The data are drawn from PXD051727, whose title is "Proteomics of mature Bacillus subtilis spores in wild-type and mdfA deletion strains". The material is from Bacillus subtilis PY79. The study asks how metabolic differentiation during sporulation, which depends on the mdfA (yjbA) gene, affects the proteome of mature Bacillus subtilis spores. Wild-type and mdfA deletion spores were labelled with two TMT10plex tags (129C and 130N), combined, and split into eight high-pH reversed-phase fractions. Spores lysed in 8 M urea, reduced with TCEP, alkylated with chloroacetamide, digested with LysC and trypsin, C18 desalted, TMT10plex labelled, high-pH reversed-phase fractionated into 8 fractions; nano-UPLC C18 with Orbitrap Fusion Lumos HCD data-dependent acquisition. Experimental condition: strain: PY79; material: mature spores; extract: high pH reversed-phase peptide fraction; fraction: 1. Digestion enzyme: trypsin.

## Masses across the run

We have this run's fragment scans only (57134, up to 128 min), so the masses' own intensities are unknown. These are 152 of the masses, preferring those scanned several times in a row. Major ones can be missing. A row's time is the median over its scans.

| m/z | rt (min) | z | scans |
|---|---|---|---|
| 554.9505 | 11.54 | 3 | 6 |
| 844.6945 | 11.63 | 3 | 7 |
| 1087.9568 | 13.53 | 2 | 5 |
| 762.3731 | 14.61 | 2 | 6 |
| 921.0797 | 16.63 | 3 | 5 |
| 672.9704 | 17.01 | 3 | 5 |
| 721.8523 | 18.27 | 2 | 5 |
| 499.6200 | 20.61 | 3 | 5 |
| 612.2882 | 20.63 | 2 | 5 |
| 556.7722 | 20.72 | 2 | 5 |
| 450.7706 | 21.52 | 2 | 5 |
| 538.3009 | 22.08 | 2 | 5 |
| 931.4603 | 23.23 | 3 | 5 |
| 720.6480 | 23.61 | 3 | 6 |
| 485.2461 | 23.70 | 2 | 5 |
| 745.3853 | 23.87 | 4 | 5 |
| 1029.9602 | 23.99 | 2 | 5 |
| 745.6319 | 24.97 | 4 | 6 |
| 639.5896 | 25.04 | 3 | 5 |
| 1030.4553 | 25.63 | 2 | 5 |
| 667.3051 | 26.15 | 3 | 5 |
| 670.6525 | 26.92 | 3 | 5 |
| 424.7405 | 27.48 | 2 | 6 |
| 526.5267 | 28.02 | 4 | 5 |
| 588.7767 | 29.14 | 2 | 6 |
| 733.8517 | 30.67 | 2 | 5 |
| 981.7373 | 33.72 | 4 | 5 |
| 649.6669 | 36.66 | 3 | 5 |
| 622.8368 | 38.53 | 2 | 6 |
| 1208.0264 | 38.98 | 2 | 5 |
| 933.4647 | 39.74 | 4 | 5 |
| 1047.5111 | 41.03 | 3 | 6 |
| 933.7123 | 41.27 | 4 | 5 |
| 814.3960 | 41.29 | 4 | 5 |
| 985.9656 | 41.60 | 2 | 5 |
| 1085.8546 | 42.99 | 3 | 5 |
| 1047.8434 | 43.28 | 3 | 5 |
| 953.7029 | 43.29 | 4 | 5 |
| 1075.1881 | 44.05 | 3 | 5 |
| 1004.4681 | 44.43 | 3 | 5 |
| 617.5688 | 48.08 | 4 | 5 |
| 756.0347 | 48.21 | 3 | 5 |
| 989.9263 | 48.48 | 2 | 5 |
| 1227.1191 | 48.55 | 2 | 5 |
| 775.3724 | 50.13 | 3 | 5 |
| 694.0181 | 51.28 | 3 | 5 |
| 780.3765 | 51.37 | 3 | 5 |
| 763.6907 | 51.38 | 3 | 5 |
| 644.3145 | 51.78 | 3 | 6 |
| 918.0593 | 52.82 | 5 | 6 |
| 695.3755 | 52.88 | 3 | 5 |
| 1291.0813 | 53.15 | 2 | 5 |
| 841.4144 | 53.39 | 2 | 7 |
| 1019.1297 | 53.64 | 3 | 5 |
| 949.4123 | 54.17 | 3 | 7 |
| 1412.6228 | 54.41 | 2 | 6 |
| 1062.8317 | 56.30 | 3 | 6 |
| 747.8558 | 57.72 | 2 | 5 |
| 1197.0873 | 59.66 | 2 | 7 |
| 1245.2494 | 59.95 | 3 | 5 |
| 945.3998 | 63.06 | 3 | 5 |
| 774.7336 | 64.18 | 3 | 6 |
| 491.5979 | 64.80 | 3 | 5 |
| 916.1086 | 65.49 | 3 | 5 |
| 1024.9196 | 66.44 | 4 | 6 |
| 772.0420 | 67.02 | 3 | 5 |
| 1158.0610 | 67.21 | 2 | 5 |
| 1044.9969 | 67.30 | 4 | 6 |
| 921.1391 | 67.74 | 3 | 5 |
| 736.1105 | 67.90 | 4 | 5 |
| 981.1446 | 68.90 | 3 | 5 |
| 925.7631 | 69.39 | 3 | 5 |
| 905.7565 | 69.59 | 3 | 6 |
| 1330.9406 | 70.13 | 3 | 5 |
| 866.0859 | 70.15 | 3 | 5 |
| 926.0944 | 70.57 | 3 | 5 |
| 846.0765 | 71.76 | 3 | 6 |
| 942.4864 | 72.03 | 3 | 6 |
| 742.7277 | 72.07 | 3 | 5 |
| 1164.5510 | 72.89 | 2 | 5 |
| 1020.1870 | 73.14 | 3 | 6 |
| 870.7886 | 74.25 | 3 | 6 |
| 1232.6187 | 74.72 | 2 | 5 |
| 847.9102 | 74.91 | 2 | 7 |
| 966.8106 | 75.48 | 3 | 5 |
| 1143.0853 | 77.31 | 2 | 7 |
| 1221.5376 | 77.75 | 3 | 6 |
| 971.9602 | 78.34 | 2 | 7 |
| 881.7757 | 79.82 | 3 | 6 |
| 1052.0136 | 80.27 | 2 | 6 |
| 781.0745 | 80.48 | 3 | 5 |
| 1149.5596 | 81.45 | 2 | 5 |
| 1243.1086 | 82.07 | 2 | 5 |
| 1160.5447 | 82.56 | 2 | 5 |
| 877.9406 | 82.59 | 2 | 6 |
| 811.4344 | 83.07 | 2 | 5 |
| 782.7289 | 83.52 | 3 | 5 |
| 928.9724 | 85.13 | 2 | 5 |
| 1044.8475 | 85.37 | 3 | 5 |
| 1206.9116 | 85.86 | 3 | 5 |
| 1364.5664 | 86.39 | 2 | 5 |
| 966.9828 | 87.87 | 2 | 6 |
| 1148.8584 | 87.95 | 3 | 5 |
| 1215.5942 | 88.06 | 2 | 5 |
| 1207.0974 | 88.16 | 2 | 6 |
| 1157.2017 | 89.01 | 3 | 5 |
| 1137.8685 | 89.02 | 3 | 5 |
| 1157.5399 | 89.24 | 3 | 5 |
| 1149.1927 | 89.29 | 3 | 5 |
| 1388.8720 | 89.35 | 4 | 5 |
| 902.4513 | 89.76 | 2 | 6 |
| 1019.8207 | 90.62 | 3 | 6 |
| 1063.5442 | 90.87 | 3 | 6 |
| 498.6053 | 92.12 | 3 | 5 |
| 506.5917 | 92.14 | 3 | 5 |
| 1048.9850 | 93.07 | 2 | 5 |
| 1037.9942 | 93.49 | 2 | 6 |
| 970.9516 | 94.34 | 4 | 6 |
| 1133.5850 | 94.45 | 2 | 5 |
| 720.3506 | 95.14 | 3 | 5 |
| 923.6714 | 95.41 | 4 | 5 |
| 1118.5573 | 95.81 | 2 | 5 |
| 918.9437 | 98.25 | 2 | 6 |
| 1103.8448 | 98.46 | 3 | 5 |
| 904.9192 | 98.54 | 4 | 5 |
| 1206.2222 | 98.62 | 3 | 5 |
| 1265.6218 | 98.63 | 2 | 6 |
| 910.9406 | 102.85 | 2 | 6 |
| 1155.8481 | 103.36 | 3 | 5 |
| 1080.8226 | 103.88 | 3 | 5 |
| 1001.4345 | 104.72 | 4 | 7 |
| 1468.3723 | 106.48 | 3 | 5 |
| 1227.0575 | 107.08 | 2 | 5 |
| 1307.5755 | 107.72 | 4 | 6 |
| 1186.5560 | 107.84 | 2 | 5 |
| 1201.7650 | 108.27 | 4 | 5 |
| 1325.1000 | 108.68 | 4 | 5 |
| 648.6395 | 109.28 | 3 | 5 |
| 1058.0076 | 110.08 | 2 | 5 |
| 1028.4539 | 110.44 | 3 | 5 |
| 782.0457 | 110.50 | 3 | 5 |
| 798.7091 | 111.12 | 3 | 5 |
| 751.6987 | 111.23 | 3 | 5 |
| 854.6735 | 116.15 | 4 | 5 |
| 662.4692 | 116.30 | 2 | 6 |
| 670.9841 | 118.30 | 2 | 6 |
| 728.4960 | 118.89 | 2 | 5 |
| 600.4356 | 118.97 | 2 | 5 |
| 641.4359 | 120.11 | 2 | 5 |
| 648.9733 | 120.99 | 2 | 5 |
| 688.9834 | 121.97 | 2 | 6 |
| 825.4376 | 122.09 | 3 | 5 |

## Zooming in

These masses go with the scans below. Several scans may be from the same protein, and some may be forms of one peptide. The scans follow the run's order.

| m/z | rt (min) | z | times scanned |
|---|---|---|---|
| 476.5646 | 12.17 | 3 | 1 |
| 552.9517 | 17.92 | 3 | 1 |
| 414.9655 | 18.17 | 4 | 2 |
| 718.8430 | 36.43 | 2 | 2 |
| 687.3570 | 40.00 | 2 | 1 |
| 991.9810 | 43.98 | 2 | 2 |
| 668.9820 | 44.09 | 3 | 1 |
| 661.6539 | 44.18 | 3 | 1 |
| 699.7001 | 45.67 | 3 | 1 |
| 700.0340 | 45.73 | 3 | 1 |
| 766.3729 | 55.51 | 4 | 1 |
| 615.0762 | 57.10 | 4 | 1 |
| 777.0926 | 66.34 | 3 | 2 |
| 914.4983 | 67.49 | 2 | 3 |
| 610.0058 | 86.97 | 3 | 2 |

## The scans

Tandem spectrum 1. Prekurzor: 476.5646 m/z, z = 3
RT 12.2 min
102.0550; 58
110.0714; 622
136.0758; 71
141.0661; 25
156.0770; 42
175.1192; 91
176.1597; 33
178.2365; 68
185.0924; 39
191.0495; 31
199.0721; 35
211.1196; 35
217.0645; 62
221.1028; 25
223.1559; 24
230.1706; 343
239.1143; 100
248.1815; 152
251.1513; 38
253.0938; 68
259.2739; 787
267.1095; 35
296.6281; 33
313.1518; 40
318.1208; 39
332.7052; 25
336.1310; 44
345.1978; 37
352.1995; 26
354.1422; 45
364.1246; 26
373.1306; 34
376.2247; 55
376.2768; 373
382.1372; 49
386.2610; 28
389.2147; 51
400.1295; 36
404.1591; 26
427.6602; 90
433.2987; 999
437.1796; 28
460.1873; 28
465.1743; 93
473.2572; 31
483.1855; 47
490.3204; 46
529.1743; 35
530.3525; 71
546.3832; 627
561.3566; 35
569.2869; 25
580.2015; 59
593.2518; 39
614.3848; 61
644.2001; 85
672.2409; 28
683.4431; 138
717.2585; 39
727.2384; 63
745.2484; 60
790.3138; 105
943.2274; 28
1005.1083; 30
Rank 1: M[+15.9949]DHEDTHLGK[+229.1629]
Certainty: confident, 99%
Next best: none found
From: Uncharacterized protein YqhY (yqhY, P54519)
Peak identities: y1+ = 376.2768; y2+ = 433.2987; y3+ = 546.3832; y4+ = 683.4431; y8+++ = 389.2147; b3+ = 400.1295; b4+ = 529.1743; b5+ = 644.2001; b6+ = 745.2484; b6++ = 373.1306; b2-CH4SO+ = 199.0721; b3-CH4SO+ = 336.1310; b4-CH4SO+ = 465.1743; b5-CH4SO+ = 580.2015; b6-H2O+ = 727.2384; b6-H2O++ = 364.1246; a6+ = 717.2585; int. TH-CO = 211.1196; int. TH-H2O = 221.1028; int. HL-CO = 223.1559; int. TH = 239.1143; int. HL = 251.1513; int. DH = 253.0938; int. HE = 267.1095; int. THL = 352.1995; int. DTH = 354.1422; int. DHE = 382.1372; int. HEDT = 483.1855; imm E = 102.0550; imm H = 110.0714; tag ion = 230.1706

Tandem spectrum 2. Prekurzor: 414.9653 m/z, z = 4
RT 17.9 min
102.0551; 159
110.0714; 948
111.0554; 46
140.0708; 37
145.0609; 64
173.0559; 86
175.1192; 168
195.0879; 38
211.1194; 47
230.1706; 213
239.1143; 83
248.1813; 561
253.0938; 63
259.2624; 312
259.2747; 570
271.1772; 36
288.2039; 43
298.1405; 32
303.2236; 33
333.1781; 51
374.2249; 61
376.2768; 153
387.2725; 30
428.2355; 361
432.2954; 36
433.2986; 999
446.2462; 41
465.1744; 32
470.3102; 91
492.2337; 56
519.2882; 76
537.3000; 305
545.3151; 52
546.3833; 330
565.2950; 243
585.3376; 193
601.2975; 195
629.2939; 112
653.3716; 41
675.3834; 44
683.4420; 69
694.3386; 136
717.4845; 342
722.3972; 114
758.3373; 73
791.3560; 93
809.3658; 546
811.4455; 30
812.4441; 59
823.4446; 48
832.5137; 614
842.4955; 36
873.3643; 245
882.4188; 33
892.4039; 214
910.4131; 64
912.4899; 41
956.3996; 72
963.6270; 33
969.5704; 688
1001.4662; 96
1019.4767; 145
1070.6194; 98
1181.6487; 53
Compared with scan 1, the neutral mass is about 229.16 Da heavier. Recurring here: that scan's y1+, y2+, y3+ and y4+. Shifted by that mass: that scan's b3+ to 629.2939, b4+ to 758.3373, b5+ to 873.3643.
Rank 1: [+229.1629]-M[+15.9949]DHEDTHLGK[+229.1629]
Certainty: confident, 99%
Next best: none found
From: Uncharacterized protein YqhY (yqhY, P54519)
Peak identities: y1+ = 376.2768; y2+ = 433.2986; y3+ = 546.3833; y4+ = 683.4420; b2+ = 492.2337; b3+ = 629.2939; b4+ = 758.3373; b5+ = 873.3643; b2-CH4SO+ = 428.2355; b3-CH4SO+ = 565.2950; b4-CH4SO+ = 694.3386; b5-CH4SO+ = 809.3658; b6-CH4SO+ = 910.4131; b6-H2O+ = 956.3996; a3+ = 601.2975; imm E = 102.0551; imm H = 110.0714; tag ion = 230.1706

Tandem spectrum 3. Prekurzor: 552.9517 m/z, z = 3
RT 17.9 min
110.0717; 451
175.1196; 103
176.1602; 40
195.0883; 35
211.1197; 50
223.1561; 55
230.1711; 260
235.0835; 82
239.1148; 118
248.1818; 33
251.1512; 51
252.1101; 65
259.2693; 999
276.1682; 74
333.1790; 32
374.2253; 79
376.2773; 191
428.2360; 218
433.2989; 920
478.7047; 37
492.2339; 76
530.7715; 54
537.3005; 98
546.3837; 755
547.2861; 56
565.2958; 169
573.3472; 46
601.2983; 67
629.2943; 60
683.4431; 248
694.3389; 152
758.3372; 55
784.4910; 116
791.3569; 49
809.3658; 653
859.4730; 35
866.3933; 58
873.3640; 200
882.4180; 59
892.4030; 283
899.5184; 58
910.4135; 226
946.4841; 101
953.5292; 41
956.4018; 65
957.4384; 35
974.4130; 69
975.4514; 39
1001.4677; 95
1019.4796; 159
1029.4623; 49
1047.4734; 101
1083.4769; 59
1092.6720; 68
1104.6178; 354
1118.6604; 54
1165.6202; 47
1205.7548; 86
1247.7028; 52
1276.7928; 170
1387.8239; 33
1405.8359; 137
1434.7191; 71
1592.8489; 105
The same neutral mass as scan 2, in a different charge state and at about the same time. Recurring here: that scan's b2+, b3+, b4+, b5+, y1+, y2+, y3+ and y4+.
Rank 1: [+229.1629]-M[+15.9949]DHEDTHLGK[+229.1629]
Certainty: confident, 99%
Next best: none found
From: Uncharacterized protein YqhY (yqhY, P54519)
Peak identities: y1+ = 376.2773; y2+ = 433.2989; y3+ = 546.3837; y4+ = 683.4431; y5+ = 784.4910; y6+ = 899.5184; y8+ = 1165.6202; b2+ = 492.2339; b3+ = 629.2943; b4+ = 758.3372; b5+ = 873.3640; b6+ = 974.4130; b2-CH4SO+ = 428.2360; b3-CH4SO+ = 565.2958; b4-CH4SO+ = 694.3389; b5-CH4SO+ = 809.3658; b6-CH4SO+ = 910.4135; b6-H2O+ = 956.4018; b6-H2O++ = 478.7047; b7-CH4SO+ = 1047.4734; a3+ = 601.2983; imm H = 110.0717; tag ion = 230.1711

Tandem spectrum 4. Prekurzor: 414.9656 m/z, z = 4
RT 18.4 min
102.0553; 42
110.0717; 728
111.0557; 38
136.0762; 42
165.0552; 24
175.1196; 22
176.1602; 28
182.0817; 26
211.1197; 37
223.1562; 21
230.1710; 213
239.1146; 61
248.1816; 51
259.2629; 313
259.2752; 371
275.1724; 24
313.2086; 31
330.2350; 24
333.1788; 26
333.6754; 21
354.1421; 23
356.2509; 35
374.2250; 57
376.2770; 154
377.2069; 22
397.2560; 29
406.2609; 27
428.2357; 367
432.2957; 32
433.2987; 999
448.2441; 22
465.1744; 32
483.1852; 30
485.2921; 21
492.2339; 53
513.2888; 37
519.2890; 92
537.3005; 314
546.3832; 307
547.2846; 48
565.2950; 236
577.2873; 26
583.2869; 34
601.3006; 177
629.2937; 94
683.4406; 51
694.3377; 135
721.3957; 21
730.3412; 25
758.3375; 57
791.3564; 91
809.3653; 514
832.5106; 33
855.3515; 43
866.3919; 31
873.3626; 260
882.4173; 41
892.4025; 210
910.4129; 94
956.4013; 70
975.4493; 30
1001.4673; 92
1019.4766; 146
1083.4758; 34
Same neutral mass as scan 3, in a different charge state. The peaks in common include that scan's b2+, b3+, b4+, b5+, y1+, y2+, y3+ and y4+.
Rank 1: [+229.1629]-M[+15.9949]DHEDTHLGK[+229.1629]
Certainty: confident, 99%
Next best: none found
From: Uncharacterized protein YqhY (yqhY, P54519)
Peak identities: y1+ = 376.2770; y2+ = 433.2987; y3+ = 546.3832; y4+ = 683.4406; b1+ = 377.2069; b2+ = 492.2339; b3+ = 629.2937; b4+ = 758.3375; b5+ = 873.3626; b2-CH4SO+ = 428.2357; b3-CH4SO+ = 565.2950; b4-CH4SO+ = 694.3377; b5-CH4SO+ = 809.3653; b5-H2O+ = 855.3515; b6-CH4SO+ = 910.4129; b6-H2O+ = 956.4013; a3+ = 601.3006; a4+ = 730.3412; int. TH-CO = 211.1197; int. TH = 239.1146; int. DTH = 354.1421; int. HEDT = 483.1852; imm E = 102.0553; imm H = 110.0717; tag ion = 230.1710

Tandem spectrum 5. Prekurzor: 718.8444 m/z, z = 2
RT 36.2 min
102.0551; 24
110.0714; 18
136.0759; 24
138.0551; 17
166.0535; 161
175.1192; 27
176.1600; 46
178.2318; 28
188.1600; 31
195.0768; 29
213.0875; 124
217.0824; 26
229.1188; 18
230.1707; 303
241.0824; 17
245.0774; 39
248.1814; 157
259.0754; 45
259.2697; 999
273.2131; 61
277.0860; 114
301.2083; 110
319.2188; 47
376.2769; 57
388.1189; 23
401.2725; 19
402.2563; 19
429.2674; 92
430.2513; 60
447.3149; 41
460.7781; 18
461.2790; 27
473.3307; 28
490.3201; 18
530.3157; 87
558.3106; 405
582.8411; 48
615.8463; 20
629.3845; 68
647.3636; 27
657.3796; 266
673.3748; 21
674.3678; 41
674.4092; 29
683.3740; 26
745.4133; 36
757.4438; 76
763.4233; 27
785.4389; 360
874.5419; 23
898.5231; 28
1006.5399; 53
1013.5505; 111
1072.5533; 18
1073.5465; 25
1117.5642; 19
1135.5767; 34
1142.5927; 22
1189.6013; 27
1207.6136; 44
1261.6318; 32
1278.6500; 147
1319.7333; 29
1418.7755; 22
Rank 1: [+229.1629]-AQEVQIDEEM[+15.9949]
Certainty: confident, 99%
Next best: none found
From: Uncharacterized protein YqhY (yqhY, P54519)
Peak identities: y1+ = 166.0535; b1+ = 301.2083; b2+ = 429.2674; b3+ = 558.3106; b4+ = 657.3796; b5+ = 785.4389; b6+ = 898.5231; b7+ = 1013.5505; b8+ = 1142.5927; y2-H2O+ = 277.0860; a1+ = 273.2131; a2+ = 401.2725; a3+ = 530.3157; a4+ = 629.3845; a5+ = 757.4438; imm E = 102.0551; tag ion = 230.1707

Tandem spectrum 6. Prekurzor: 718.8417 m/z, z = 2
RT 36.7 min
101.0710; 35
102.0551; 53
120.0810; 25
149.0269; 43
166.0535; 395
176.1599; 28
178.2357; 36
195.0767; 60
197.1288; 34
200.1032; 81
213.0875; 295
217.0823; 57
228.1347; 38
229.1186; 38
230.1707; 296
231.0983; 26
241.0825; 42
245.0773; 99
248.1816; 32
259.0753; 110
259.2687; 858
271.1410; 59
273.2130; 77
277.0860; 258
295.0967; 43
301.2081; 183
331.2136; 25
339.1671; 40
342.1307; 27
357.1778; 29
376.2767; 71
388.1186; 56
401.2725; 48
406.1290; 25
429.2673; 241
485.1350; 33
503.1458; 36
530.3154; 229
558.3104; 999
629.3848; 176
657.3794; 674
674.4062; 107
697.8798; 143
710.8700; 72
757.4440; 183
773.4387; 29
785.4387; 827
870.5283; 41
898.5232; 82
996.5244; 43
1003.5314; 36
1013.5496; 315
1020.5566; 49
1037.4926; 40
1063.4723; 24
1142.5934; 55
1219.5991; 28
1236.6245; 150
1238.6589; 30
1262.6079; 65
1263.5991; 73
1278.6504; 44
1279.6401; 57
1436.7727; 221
Same precursor as scan 5. Shared peaks include that scan's b2+, b3+, b4+, b5+, b6+, b7+, b8+ and y1+.
Rank 1: [+229.1629]-AQEVQIDEEM[+15.9949]
Certainty: confident, 99%
Next best: none found
From: Uncharacterized protein YqhY (yqhY, P54519)
Peak identities: y1+ = 166.0535; y2+ = 295.0967; b1+ = 301.2081; b2+ = 429.2673; b3+ = 558.3104; b4+ = 657.3794; b5+ = 785.4387; b6+ = 898.5232; b7+ = 1013.5496; b8+ = 1142.5934; y2-CH4SO+ = 231.0983; y2-H2O+ = 277.0860; y3-H2O+ = 406.1290; b7-NH3+ = 996.5244; a1+ = 273.2130; a2+ = 401.2725; a3+ = 530.3154; a4+ = 629.3848; a5+ = 757.4440; a6+ = 870.5283; int. DE-CO = 217.0823; int. VQ = 228.1347; int. EV = 229.1186; int. DE = 245.0773; int. QEV-H2O = 339.1671; int. QEV = 357.1778; imm Q = 101.0710; imm E = 102.0551; tag ion = 230.1707

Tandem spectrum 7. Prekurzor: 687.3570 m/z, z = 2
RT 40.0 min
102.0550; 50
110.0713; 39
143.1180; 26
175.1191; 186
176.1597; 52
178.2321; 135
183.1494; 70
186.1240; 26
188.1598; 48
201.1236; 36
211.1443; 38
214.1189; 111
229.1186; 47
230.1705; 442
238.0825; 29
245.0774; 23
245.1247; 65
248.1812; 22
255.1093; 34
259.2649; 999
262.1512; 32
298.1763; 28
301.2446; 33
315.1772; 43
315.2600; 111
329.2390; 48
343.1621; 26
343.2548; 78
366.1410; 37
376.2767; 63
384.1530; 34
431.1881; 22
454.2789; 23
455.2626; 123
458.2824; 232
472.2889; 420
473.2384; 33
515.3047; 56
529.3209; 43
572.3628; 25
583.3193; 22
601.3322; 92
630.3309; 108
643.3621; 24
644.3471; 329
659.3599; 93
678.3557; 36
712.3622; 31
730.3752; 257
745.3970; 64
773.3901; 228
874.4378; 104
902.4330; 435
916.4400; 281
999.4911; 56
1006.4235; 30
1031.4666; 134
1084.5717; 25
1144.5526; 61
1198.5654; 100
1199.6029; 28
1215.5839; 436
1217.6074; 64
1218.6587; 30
Rank 1: [+229.1629]-IDADEEPLSR
Certainty: confident, 99%
Next best: none found
From: Uncharacterized protein YebC (yebC, O34341)
Peak identities: y1+ = 175.1191; y2+ = 262.1512; y4+ = 472.2889; y5+ = 601.3322; y6+ = 730.3752; y8+ = 916.4400; y9+ = 1031.4666; b1+ = 343.2548; b2+ = 458.2824; b3+ = 529.3209; b4+ = 644.3471; b5+ = 773.3901; b6+ = 902.4330; b7+ = 999.4911; b9+ = 1199.6029; y2-NH3+ = 245.1247; y4-H2O+ = 454.2789; y4-NH3+ = 455.2626; y5-H2O+ = 583.3193; y6-H2O+ = 712.3622; a1+ = 315.2600; a5+ = 745.3970; a6+ = 874.4378; p-H2O++ = 678.3557; int. PL-CO = 183.1494; int. LS = 201.1236; int. PL = 211.1443; int. DE = 245.0774; int. PLS = 298.1763; imm E = 102.0550; tag ion = 230.1705

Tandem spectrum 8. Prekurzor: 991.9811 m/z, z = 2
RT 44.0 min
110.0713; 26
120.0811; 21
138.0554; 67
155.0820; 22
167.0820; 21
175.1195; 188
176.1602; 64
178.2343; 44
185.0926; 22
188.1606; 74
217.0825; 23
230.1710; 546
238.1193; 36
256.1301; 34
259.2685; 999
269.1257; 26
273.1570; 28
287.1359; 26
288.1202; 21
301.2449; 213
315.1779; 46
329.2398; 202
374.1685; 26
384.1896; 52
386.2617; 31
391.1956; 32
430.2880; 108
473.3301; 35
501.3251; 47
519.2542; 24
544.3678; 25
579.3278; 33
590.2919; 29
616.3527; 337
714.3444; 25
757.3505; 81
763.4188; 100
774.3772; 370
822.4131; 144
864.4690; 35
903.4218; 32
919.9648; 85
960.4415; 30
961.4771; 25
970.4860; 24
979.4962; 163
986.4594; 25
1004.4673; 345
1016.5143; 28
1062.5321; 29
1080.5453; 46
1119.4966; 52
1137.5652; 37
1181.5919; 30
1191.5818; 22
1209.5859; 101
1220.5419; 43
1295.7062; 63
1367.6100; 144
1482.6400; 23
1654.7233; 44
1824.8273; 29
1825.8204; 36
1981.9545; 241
Rank 1: [+229.1629]-VTADFTDTEPSAQSER
Certainty: confident, 99%
Next best: none found
From: Putative methyltransferase YqeM (yqeM, P54458)
Peak identities: y1+ = 175.1195; y3+ = 391.1956; y4+ = 519.2542; y5+ = 590.2919; y7+ = 774.3772; y8+ = 903.4218; y9+ = 1004.4673; y10+ = 1119.4966; y11+ = 1220.5419; y12+ = 1367.6100; y13+ = 1482.6400; y15+ = 1654.7233; b1+ = 329.2398; b2+ = 430.2880; b3+ = 501.3251; b4+ = 616.3527; b5+ = 763.4188; b6+ = 864.4690; b7+ = 979.4962; b8+ = 1080.5453; b9+ = 1209.5859; y2-NH3+ = 287.1359; y3-NH3+ = 374.1685; y7-NH3+ = 757.3505; y9-H2O+ = 986.4594; b8-H2O+ = 1062.5321; b9-H2O+ = 1191.5818; a1+ = 301.2449; a3+ = 473.3301; a9+ = 1181.5919; int. PS-H2O = 167.0820; int. PS = 185.0926; int. TD = 217.0825; int. PSA-H2O = 238.1193; int. PSA = 256.1301; int. TAD = 288.1202; int. PSAQ = 384.1896; imm F = 120.0811; tag ion = 230.1710

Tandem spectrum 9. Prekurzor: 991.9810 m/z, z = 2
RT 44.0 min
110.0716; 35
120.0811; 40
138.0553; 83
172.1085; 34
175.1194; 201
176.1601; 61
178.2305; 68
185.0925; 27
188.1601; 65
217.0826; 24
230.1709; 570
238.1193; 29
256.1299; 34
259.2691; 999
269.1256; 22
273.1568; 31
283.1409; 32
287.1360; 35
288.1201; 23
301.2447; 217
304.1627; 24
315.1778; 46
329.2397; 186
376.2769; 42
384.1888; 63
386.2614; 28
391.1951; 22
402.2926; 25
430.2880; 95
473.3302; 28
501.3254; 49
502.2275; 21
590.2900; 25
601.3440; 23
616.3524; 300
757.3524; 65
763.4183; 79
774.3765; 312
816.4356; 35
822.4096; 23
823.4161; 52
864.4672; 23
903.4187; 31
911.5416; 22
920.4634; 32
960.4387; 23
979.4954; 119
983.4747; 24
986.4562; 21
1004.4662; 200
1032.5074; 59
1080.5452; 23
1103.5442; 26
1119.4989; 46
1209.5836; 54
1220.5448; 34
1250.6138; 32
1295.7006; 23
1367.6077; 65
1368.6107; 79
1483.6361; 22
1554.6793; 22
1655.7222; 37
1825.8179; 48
Same precursor as scan 8 and at about the same time. Recurring here: scan 8's y3+, y5+, y7+, y8+, y9+, y10+, y11+ and y12+.
Rank 1: [+229.1629]-VTADFTDTEPSAQSER
Certainty: confident, 99%
Next best: none found
From: Putative methyltransferase YqeM (yqeM, P54458)
Peak identities: y1+ = 175.1194; y2+ = 304.1627; y3+ = 391.1951; y5+ = 590.2900; y7+ = 774.3765; y8+ = 903.4187; y9+ = 1004.4662; y10+ = 1119.4989; y11+ = 1220.5448; y12+ = 1367.6077; b1+ = 329.2397; b2+ = 430.2880; b3+ = 501.3254; b4+ = 616.3524; b5+ = 763.4183; b6+ = 864.4672; b7+ = 979.4954; b8+ = 1080.5452; b9+ = 1209.5836; y2-NH3+ = 287.1360; y4-NH3+ = 502.2275; y7-NH3+ = 757.3524; y9-H2O+ = 986.4562; a1+ = 301.2447; a2+ = 402.2926; a3+ = 473.3302; p-NH3++ = 983.4747; int. PS = 185.0925; int. TD = 217.0826; int. PSA-H2O = 238.1193; int. PSA = 256.1299; int. TAD = 288.1201; int. PSAQ = 384.1888; imm F = 120.0811; tag ion = 230.1709; y12+ M+1 = 1368.6107

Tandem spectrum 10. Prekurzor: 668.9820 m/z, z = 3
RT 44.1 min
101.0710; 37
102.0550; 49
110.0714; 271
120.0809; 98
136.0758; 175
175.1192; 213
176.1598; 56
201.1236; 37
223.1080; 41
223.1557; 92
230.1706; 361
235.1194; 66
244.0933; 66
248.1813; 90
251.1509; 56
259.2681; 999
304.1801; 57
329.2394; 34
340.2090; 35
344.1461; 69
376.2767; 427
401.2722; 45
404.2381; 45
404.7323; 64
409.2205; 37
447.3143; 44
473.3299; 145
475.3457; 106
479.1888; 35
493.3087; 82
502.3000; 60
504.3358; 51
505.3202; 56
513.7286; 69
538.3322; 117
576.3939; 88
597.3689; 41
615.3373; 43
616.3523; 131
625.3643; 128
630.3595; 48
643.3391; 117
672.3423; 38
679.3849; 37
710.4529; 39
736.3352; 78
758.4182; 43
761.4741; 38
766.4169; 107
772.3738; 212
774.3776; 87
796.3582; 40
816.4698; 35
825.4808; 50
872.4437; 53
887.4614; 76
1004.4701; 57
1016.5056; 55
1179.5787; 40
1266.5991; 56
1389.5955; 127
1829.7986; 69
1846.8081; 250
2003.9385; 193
Rank 1: [+229.1629]-VTADFTDTEPSAQSER, carrying a sodium ion in place of a proton (+21.982 Da) at an undetermined site
Certainty: doubtful, 35%
Next best: none of these [leaning, 65%]
From: Putative methyltransferase YqeM (yqeM, P54458), if the peptide is right
Peak identities: y1+ = 175.1192; y7+ = 774.3776; y9++ = 513.7286; y12+ = 1389.5955; b1+ = 329.2394; b4+ = 616.3523; a3+ = 473.3299; imm Q = 101.0710; imm E = 102.0550; imm F = 120.0809; tag ion = 230.1706

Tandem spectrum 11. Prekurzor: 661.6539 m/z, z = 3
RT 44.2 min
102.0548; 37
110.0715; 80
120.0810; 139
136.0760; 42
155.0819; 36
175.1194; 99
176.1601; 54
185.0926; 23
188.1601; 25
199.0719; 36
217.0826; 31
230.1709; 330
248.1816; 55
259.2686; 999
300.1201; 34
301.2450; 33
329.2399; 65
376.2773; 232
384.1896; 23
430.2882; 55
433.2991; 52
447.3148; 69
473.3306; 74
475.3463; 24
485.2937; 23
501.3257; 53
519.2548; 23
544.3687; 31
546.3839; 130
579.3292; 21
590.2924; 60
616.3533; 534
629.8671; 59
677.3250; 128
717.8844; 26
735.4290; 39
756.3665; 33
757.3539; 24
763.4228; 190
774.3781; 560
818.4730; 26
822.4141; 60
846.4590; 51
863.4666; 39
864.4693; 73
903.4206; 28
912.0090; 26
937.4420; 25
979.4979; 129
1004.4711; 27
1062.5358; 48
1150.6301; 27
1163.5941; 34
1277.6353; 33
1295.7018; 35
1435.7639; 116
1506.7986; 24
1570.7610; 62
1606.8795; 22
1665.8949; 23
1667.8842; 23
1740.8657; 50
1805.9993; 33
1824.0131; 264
The same neutral mass as scan 9, in a different charge state and at about the same time. Shared peaks include that scan's b5+, b6+, b7+, y1+, y5+, y7+, y8+ and y9+.
Rank 1: [+229.1629]-VTADFTDTEPSAQSER
Certainty: confident, 99%
Next best: none found
From: Putative methyltransferase YqeM (yqeM, P54458)
Peak identities: y1+ = 175.1194; y4+ = 519.2548; y5+ = 590.2924; y6+ = 677.3250; y7+ = 774.3781; y8+ = 903.4206; y9+ = 1004.4711; b1+ = 329.2399; b2+ = 430.2882; b3+ = 501.3257; b4+ = 616.3533; b5+ = 763.4228; b6+ = 864.4693; b7+ = 979.4979; y7-H2O+ = 756.3665; y7-NH3+ = 757.3539; b6-H2O+ = 846.4590; b8-H2O+ = 1062.5358; a1+ = 301.2450; a3+ = 473.3306; a5+ = 735.4290; int. PS = 185.0926; int. TD-H2O = 199.0719; int. TD = 217.0826; int. PSAQ = 384.1896; imm E = 102.0548; imm F = 120.0810; tag ion = 230.1709

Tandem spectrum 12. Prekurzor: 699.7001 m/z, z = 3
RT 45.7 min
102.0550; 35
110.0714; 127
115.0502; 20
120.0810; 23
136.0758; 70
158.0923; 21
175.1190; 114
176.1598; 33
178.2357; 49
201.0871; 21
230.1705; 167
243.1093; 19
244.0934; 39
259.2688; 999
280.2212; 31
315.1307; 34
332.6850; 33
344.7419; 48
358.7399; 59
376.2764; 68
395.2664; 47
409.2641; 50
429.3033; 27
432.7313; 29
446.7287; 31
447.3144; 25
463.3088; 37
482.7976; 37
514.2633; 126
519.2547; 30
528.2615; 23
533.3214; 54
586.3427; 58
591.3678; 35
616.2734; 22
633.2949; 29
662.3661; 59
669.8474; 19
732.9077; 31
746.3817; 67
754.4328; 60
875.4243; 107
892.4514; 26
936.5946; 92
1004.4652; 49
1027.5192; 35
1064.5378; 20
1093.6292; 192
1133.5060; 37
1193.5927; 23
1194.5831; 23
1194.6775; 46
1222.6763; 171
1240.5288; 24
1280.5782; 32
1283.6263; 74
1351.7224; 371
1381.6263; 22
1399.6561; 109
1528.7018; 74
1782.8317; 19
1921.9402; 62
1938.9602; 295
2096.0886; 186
Rank 1: [+229.1629]-K[+229.1629]ETFEEEINQSER
Certainty: confident, 99%
Next best: none found
From: Uncharacterized protein YebC (yebC, O34341)
Peak identities: y1+ = 175.1190; y4+ = 519.2547; y5+ = 633.2949; y6+ = 746.3817; y7+ = 875.4243; y8+ = 1004.4652; y9+ = 1133.5060; y10+ = 1280.5782; y11+ = 1381.6263; b2++ = 358.7399; b3++ = 409.2641; b4++ = 482.7976; b5+ = 1093.6292; b6+ = 1222.6763; b7+ = 1351.7224; b8++ = 732.9077; y1-NH3+ = 158.0923; y5-NH3+ = 616.2734; a6+ = 1194.6775; imm E = 102.0550; imm F = 120.0810; tag ion = 230.1705

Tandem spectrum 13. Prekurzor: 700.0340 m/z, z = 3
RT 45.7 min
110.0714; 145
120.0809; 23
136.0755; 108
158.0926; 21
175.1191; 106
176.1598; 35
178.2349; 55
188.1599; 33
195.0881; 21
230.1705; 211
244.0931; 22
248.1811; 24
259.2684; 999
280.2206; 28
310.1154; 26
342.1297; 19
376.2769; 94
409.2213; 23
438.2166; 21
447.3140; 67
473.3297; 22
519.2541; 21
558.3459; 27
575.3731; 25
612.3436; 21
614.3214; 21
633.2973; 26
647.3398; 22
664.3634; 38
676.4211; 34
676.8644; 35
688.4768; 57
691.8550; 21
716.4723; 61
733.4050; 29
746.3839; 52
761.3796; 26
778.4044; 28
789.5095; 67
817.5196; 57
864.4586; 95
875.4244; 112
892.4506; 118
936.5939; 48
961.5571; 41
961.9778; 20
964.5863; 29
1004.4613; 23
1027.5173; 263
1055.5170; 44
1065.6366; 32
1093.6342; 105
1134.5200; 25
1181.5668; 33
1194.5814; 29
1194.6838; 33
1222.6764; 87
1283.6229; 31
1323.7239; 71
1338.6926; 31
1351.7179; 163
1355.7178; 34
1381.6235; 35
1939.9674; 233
Rank 1: [+229.1629]-K[+229.1629]ETFEEEINQSER isolated at M+1
Certainty: confident, 99%
Next best: none found
From: Uncharacterized protein YebC (yebC, O34341)
Peak identities: y1+ = 175.1191; y4+ = 519.2541; y5+ = 633.2973; y6+ = 746.3839; y7+ = 875.4244; y7++ = 438.2166; y8+ = 1004.4613; y11+ = 1381.6235; b2+ = 716.4723; b3+ = 817.5196; b4+ = 964.5863; b5+ = 1093.6342; b6+ = 1222.6764; b7+ = 1351.7179; y1-NH3+ = 158.0926; a2+ = 688.4768; a4+ = 936.5939; a5+ = 1065.6366; a6+ = 1194.6838; a7+ = 1323.7239; imm F = 120.0809; tag ion = 230.1705

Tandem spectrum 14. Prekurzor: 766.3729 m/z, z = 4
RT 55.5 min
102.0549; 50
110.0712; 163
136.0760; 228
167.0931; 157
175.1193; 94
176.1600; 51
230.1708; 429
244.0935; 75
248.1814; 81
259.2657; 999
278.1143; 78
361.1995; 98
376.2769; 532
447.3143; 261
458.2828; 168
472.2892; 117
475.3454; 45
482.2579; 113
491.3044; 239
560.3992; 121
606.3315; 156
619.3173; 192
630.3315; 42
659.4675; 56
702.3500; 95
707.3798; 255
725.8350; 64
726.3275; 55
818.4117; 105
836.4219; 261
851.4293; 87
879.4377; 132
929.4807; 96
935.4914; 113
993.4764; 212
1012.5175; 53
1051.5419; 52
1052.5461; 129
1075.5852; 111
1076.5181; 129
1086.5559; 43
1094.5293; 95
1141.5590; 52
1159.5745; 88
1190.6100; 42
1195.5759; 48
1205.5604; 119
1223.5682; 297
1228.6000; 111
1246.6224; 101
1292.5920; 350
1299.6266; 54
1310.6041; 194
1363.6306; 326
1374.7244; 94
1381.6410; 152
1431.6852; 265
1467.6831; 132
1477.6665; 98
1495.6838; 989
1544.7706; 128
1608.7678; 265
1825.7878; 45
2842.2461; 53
Rank 1: [+229.1629]-HDHM[+15.9949]INTESANIIYNEVETDDK[+229.1629]
Certainty: confident, 99%
Next best: none found
From: Carboxylesterase (est, O32232)
Peak identities: y1+ = 376.2769; y2+ = 491.3044; y3+ = 606.3315; y4+ = 707.3798; y5+ = 836.4219; y6+ = 935.4914; b2+ = 482.2579; b3+ = 619.3173; b5+ = 879.4377; b6+ = 993.4764; b7+ = 1094.5293; b8+ = 1223.5682; b9+ = 1310.6041; b10+ = 1381.6410; b11+ = 1495.6838; b12+ = 1608.7678; y5-H2O+ = 818.4117; b4-CH4SO+ = 702.3500; b6-CH4SO+ = 929.4807; b7-H2O+ = 1076.5181; b8-CH4SO+ = 1159.5745; b8-H2O+ = 1205.5604; b9-H2O+ = 1292.5920; b10-H2O+ = 1363.6306; b11-CH4SO+ = 1431.6852; b11-H2O+ = 1477.6665; b12-CH4SO+ = 1544.7706; a8+ = 1195.5759; a11+ = 1467.6831; int. NE = 244.0935; int. YN = 278.1143; imm E = 102.0549; imm H = 110.0712; imm Y = 136.0760; tag ion = 230.1708

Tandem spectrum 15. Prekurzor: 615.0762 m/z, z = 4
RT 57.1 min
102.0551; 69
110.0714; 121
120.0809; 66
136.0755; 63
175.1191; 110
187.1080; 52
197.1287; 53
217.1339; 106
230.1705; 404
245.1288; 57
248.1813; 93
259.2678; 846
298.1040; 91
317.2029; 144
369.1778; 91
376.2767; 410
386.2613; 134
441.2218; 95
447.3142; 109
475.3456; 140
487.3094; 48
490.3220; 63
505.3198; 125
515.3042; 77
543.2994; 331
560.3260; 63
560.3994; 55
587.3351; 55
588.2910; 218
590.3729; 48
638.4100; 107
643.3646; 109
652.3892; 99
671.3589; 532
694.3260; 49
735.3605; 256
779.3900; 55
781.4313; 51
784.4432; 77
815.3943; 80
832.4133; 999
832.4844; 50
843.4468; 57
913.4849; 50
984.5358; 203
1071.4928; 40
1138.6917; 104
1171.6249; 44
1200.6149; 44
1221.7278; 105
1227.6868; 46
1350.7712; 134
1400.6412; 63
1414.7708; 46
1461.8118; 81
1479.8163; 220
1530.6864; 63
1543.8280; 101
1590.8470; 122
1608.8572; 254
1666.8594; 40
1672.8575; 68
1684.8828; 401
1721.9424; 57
Rank 1: [+229.1629]-SPEQIEEEM[+15.9949]K[+229.1629]EFEK[+229.1629] isolated at M+1
Certainty: confident, 99%
Next best: none found
From: Carboxylesterase (est, O32232)
Peak identities: y1+ = 376.2767; y2+ = 505.3198; y3+ = 652.3892; y4+ = 781.4313; y5+ = 1138.6917; y6++ = 643.3646; y7+ = 1414.7708; y9+ = 1672.8575; b1+ = 317.2029; b3+ = 543.2994; b4+ = 671.3589; b5+ = 784.4432; b6+ = 913.4849; y2-H2O+ = 487.3094; y6-CH4SO+ = 1221.7278; y7-CH4SO+ = 1350.7712; y8-CH4SO+ = 1479.8163; y9-CH4SO+ = 1608.8572; y10-CH4SO+ = 1721.9424; a2+ = 386.2613; a3+ = 515.3042; imm E = 102.0551; imm F = 120.0809; tag ion = 230.1705

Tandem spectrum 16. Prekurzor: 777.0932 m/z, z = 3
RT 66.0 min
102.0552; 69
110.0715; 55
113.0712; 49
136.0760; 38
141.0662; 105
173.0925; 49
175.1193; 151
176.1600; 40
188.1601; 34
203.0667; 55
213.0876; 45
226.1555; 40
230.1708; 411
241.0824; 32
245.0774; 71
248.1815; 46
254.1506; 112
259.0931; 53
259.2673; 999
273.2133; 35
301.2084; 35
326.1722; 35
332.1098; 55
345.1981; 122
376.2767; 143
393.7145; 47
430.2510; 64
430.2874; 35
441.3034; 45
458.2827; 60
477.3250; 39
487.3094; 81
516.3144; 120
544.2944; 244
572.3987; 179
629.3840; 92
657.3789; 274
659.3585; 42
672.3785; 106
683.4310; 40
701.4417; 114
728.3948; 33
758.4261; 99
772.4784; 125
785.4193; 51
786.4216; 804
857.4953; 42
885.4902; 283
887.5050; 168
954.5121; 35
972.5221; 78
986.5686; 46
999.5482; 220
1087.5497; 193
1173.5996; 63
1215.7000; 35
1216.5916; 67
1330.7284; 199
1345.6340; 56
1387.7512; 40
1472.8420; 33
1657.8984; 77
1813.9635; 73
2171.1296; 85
Rank 1: [+229.1629]-DIVN[+0.9840]GK[+229.1629]EN[+0.9840]GLTPDIIDR
Certainty: confident, 98%
Next best: none found
From: Gamma-glutamyl phosphate reductase (proA, P39821)
Peak identities: y1+ = 175.1193; y4+ = 516.3144; y6+ = 728.3948; y9+ = 999.5482; y13+ = 1657.8984; b1+ = 345.1981; b2+ = 458.2827; b4+ = 672.3785; b7+ = 1215.7000; b8+ = 1330.7284; b9+ = 1387.7512; b13+ = 1813.9635; a2+ = 430.2874; imm E = 102.0552; tag ion = 230.1708

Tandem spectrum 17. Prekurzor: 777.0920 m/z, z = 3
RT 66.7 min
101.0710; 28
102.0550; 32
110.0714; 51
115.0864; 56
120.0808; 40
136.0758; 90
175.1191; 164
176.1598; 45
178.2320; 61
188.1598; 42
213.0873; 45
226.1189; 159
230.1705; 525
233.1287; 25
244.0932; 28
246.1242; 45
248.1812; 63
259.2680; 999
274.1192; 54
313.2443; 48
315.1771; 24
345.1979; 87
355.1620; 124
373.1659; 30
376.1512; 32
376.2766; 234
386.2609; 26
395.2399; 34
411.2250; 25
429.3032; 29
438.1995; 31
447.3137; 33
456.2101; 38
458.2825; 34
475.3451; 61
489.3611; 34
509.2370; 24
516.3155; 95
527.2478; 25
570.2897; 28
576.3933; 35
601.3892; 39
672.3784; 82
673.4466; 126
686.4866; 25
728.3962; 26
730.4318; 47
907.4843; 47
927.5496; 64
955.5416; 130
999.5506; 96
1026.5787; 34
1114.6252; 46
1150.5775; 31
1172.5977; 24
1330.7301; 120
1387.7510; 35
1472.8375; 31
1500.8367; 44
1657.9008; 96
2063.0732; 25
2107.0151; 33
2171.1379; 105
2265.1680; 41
The same precursor as scan 16. The peaks in common include that scan's b4+, b8+, b9+, y1+, y4+, y6+, y9+ and y13+.
Rank 1: [+229.1629]-DIVN[+0.9840]GK[+229.1629]EN[+0.9840]GLTPDIIDR
Certainty: confident, 98%
Next best: none found
From: Gamma-glutamyl phosphate reductase (proA, P39821)
Peak identities: y1+ = 175.1191; y4+ = 516.3155; y6+ = 728.3962; y9+ = 999.5506; y13+ = 1657.9008; b1+ = 345.1979; b2+ = 458.2825; b4+ = 672.3784; b8+ = 1330.7301; b9+ = 1387.7510; b10+ = 1500.8367; b13++ = 907.4843; a10+ = 1472.8375; imm E = 102.0550; tag ion = 230.1705

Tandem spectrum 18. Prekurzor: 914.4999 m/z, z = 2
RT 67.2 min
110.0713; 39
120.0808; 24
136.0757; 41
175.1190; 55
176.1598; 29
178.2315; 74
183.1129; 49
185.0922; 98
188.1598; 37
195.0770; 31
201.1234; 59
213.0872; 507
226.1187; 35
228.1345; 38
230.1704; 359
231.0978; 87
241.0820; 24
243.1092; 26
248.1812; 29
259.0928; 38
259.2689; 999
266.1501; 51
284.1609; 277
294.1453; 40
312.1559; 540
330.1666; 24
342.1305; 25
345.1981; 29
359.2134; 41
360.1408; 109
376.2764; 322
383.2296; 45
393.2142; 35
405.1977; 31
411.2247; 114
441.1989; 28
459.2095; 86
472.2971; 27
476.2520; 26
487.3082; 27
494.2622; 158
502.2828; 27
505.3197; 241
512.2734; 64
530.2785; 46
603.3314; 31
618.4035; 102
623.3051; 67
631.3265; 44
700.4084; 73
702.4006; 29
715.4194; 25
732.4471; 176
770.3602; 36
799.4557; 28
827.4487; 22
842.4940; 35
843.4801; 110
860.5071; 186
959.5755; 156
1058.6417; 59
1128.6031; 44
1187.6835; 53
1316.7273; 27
Rank 1: [+229.1629]-ELLDQLENAGVEIR
Certainty: fairly confident, 90%
Next best: none found
From: Gamma-glutamyl phosphate reductase (proA, P39821)
Peak identities: y1+ = 175.1190; y10+ = 1128.6031; b1+ = 359.2134; b2+ = 472.2971; b4+ = 700.4084; tag ion = 230.1704

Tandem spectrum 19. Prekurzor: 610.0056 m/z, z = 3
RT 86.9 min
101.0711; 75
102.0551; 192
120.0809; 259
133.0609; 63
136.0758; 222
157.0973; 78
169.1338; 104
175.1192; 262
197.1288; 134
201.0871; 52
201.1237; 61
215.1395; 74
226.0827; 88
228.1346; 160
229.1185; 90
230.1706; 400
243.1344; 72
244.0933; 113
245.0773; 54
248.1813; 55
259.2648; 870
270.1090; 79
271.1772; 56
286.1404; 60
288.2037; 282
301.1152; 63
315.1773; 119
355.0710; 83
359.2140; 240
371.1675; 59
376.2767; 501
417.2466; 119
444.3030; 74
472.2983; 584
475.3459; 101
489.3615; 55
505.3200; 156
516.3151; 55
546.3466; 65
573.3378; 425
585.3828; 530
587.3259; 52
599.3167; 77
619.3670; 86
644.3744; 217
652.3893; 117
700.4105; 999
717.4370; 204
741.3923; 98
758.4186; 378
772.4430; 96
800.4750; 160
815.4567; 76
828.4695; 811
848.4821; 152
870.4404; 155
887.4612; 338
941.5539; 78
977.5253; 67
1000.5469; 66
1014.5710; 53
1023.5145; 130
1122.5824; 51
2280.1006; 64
The same neutral mass as scan 18, in a different charge state, but 20 min later. Shared peaks include that scan's b1+, b2+, b4+ and y1+.
Rank 1: [+229.1629]-ELLDQLENAGVEIR
Certainty: confident, 99%
Next best: none found
From: Gamma-glutamyl phosphate reductase (proA, P39821)
Peak identities: y1+ = 175.1192; y2+ = 288.2037; y3+ = 417.2466; y4+ = 516.3151; y5+ = 573.3378; y6+ = 644.3744; y7+ = 758.4186; y8+ = 887.4612; y9+ = 1000.5469; b1+ = 359.2140; b2+ = 472.2983; b3+ = 585.3828; b4+ = 700.4105; b5+ = 828.4695; b6+ = 941.5539; y2-NH3+ = 271.1772; y7-NH3+ = 741.3923; y8-NH3+ = 870.4404; a2+ = 444.3030; a5+ = 800.4750; int. GV = 157.0973; int. LD-CO = 201.1237; int. LE-CO = 215.1395; int. AGV = 228.1346; int. LD = 229.1185; int. LE = 243.1344; int. DQ = 244.0933; int. GVE = 286.1404; imm Q = 101.0711; imm E = 102.0551; tag ion = 230.1706

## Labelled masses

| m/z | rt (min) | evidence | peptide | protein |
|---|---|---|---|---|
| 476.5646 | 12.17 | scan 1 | M[+15.9949]DHEDTHLGK[+229.1629] | yqhY |
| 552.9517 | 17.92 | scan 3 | [+229.1629]-M[+15.9949]DHEDTHLGK[+229.1629] | yqhY |
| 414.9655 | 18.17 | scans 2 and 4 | [+229.1629]-M[+15.9949]DHEDTHLGK[+229.1629] | yqhY |
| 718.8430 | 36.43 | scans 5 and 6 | [+229.1629]-AQEVQIDEEM[+15.9949] | yqhY |
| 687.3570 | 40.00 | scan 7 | [+229.1629]-IDADEEPLSR | yebC |
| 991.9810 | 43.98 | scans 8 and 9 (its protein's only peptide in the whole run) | [+229.1629]-VTADFTDTEPSAQSER | yqeM (rests on one peptide) |
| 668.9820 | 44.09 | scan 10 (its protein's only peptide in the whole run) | [+229.1629]-VTADFTDTEPSAQSER with a sodium ion in place of a proton (+21.982 Da); the site is not settled (only a guess) | yqeM, if the peptide is right (rests on one peptide) |
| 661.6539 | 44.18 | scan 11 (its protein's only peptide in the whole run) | [+229.1629]-VTADFTDTEPSAQSER | yqeM (rests on one peptide) |
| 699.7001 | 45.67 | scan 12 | [+229.1629]-K[+229.1629]ETFEEEINQSER | yebC |
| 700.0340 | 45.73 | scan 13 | [+229.1629]-K[+229.1629]ETFEEEINQSER isolated at M+1 | yebC |
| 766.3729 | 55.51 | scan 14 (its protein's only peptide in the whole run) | [+229.1629]-HDHM[+15.9949]INTESANIIYNEVETDDK[+229.1629] | est (rests on one peptide) |
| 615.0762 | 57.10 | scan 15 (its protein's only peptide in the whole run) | [+229.1629]-SPEQIEEEM[+15.9949]K[+229.1629]EFEK[+229.1629] isolated at M+1 | est (rests on one peptide) |
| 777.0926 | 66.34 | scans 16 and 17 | [+229.1629]-DIVN[+0.9840]GK[+229.1629]EN[+0.9840]GLTPDIIDR | proA |
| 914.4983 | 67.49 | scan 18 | [+229.1629]-ELLDQLENAGVEIR | proA |
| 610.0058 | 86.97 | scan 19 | [+229.1629]-ELLDQLENAGVEIR | proA |

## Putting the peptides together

- Scans 1, 2, 3, 4, 5 and 6: 2 peptides of Uncharacterized protein YqhY (yqhY, P54519). These scans cover residues 9-18 and 126-135 of its 135 residues.
- Scans 7, 12 and 13: 2 peptides of Uncharacterized protein YebC (yebC, O34341). These scans cover residues 6-28 of its 267 residues.
- Scans 14 and 15: 2 peptides of Carboxylesterase (est, O32232). These scans cover residues 144-157 and 191-212 of its 246 residues.
- Scans 16, 17, 18 and 19: 2 peptides of Gamma-glutamyl phosphate reductase (proA, P39821). These scans cover residues 51-67 and 274-287 of its 415 residues.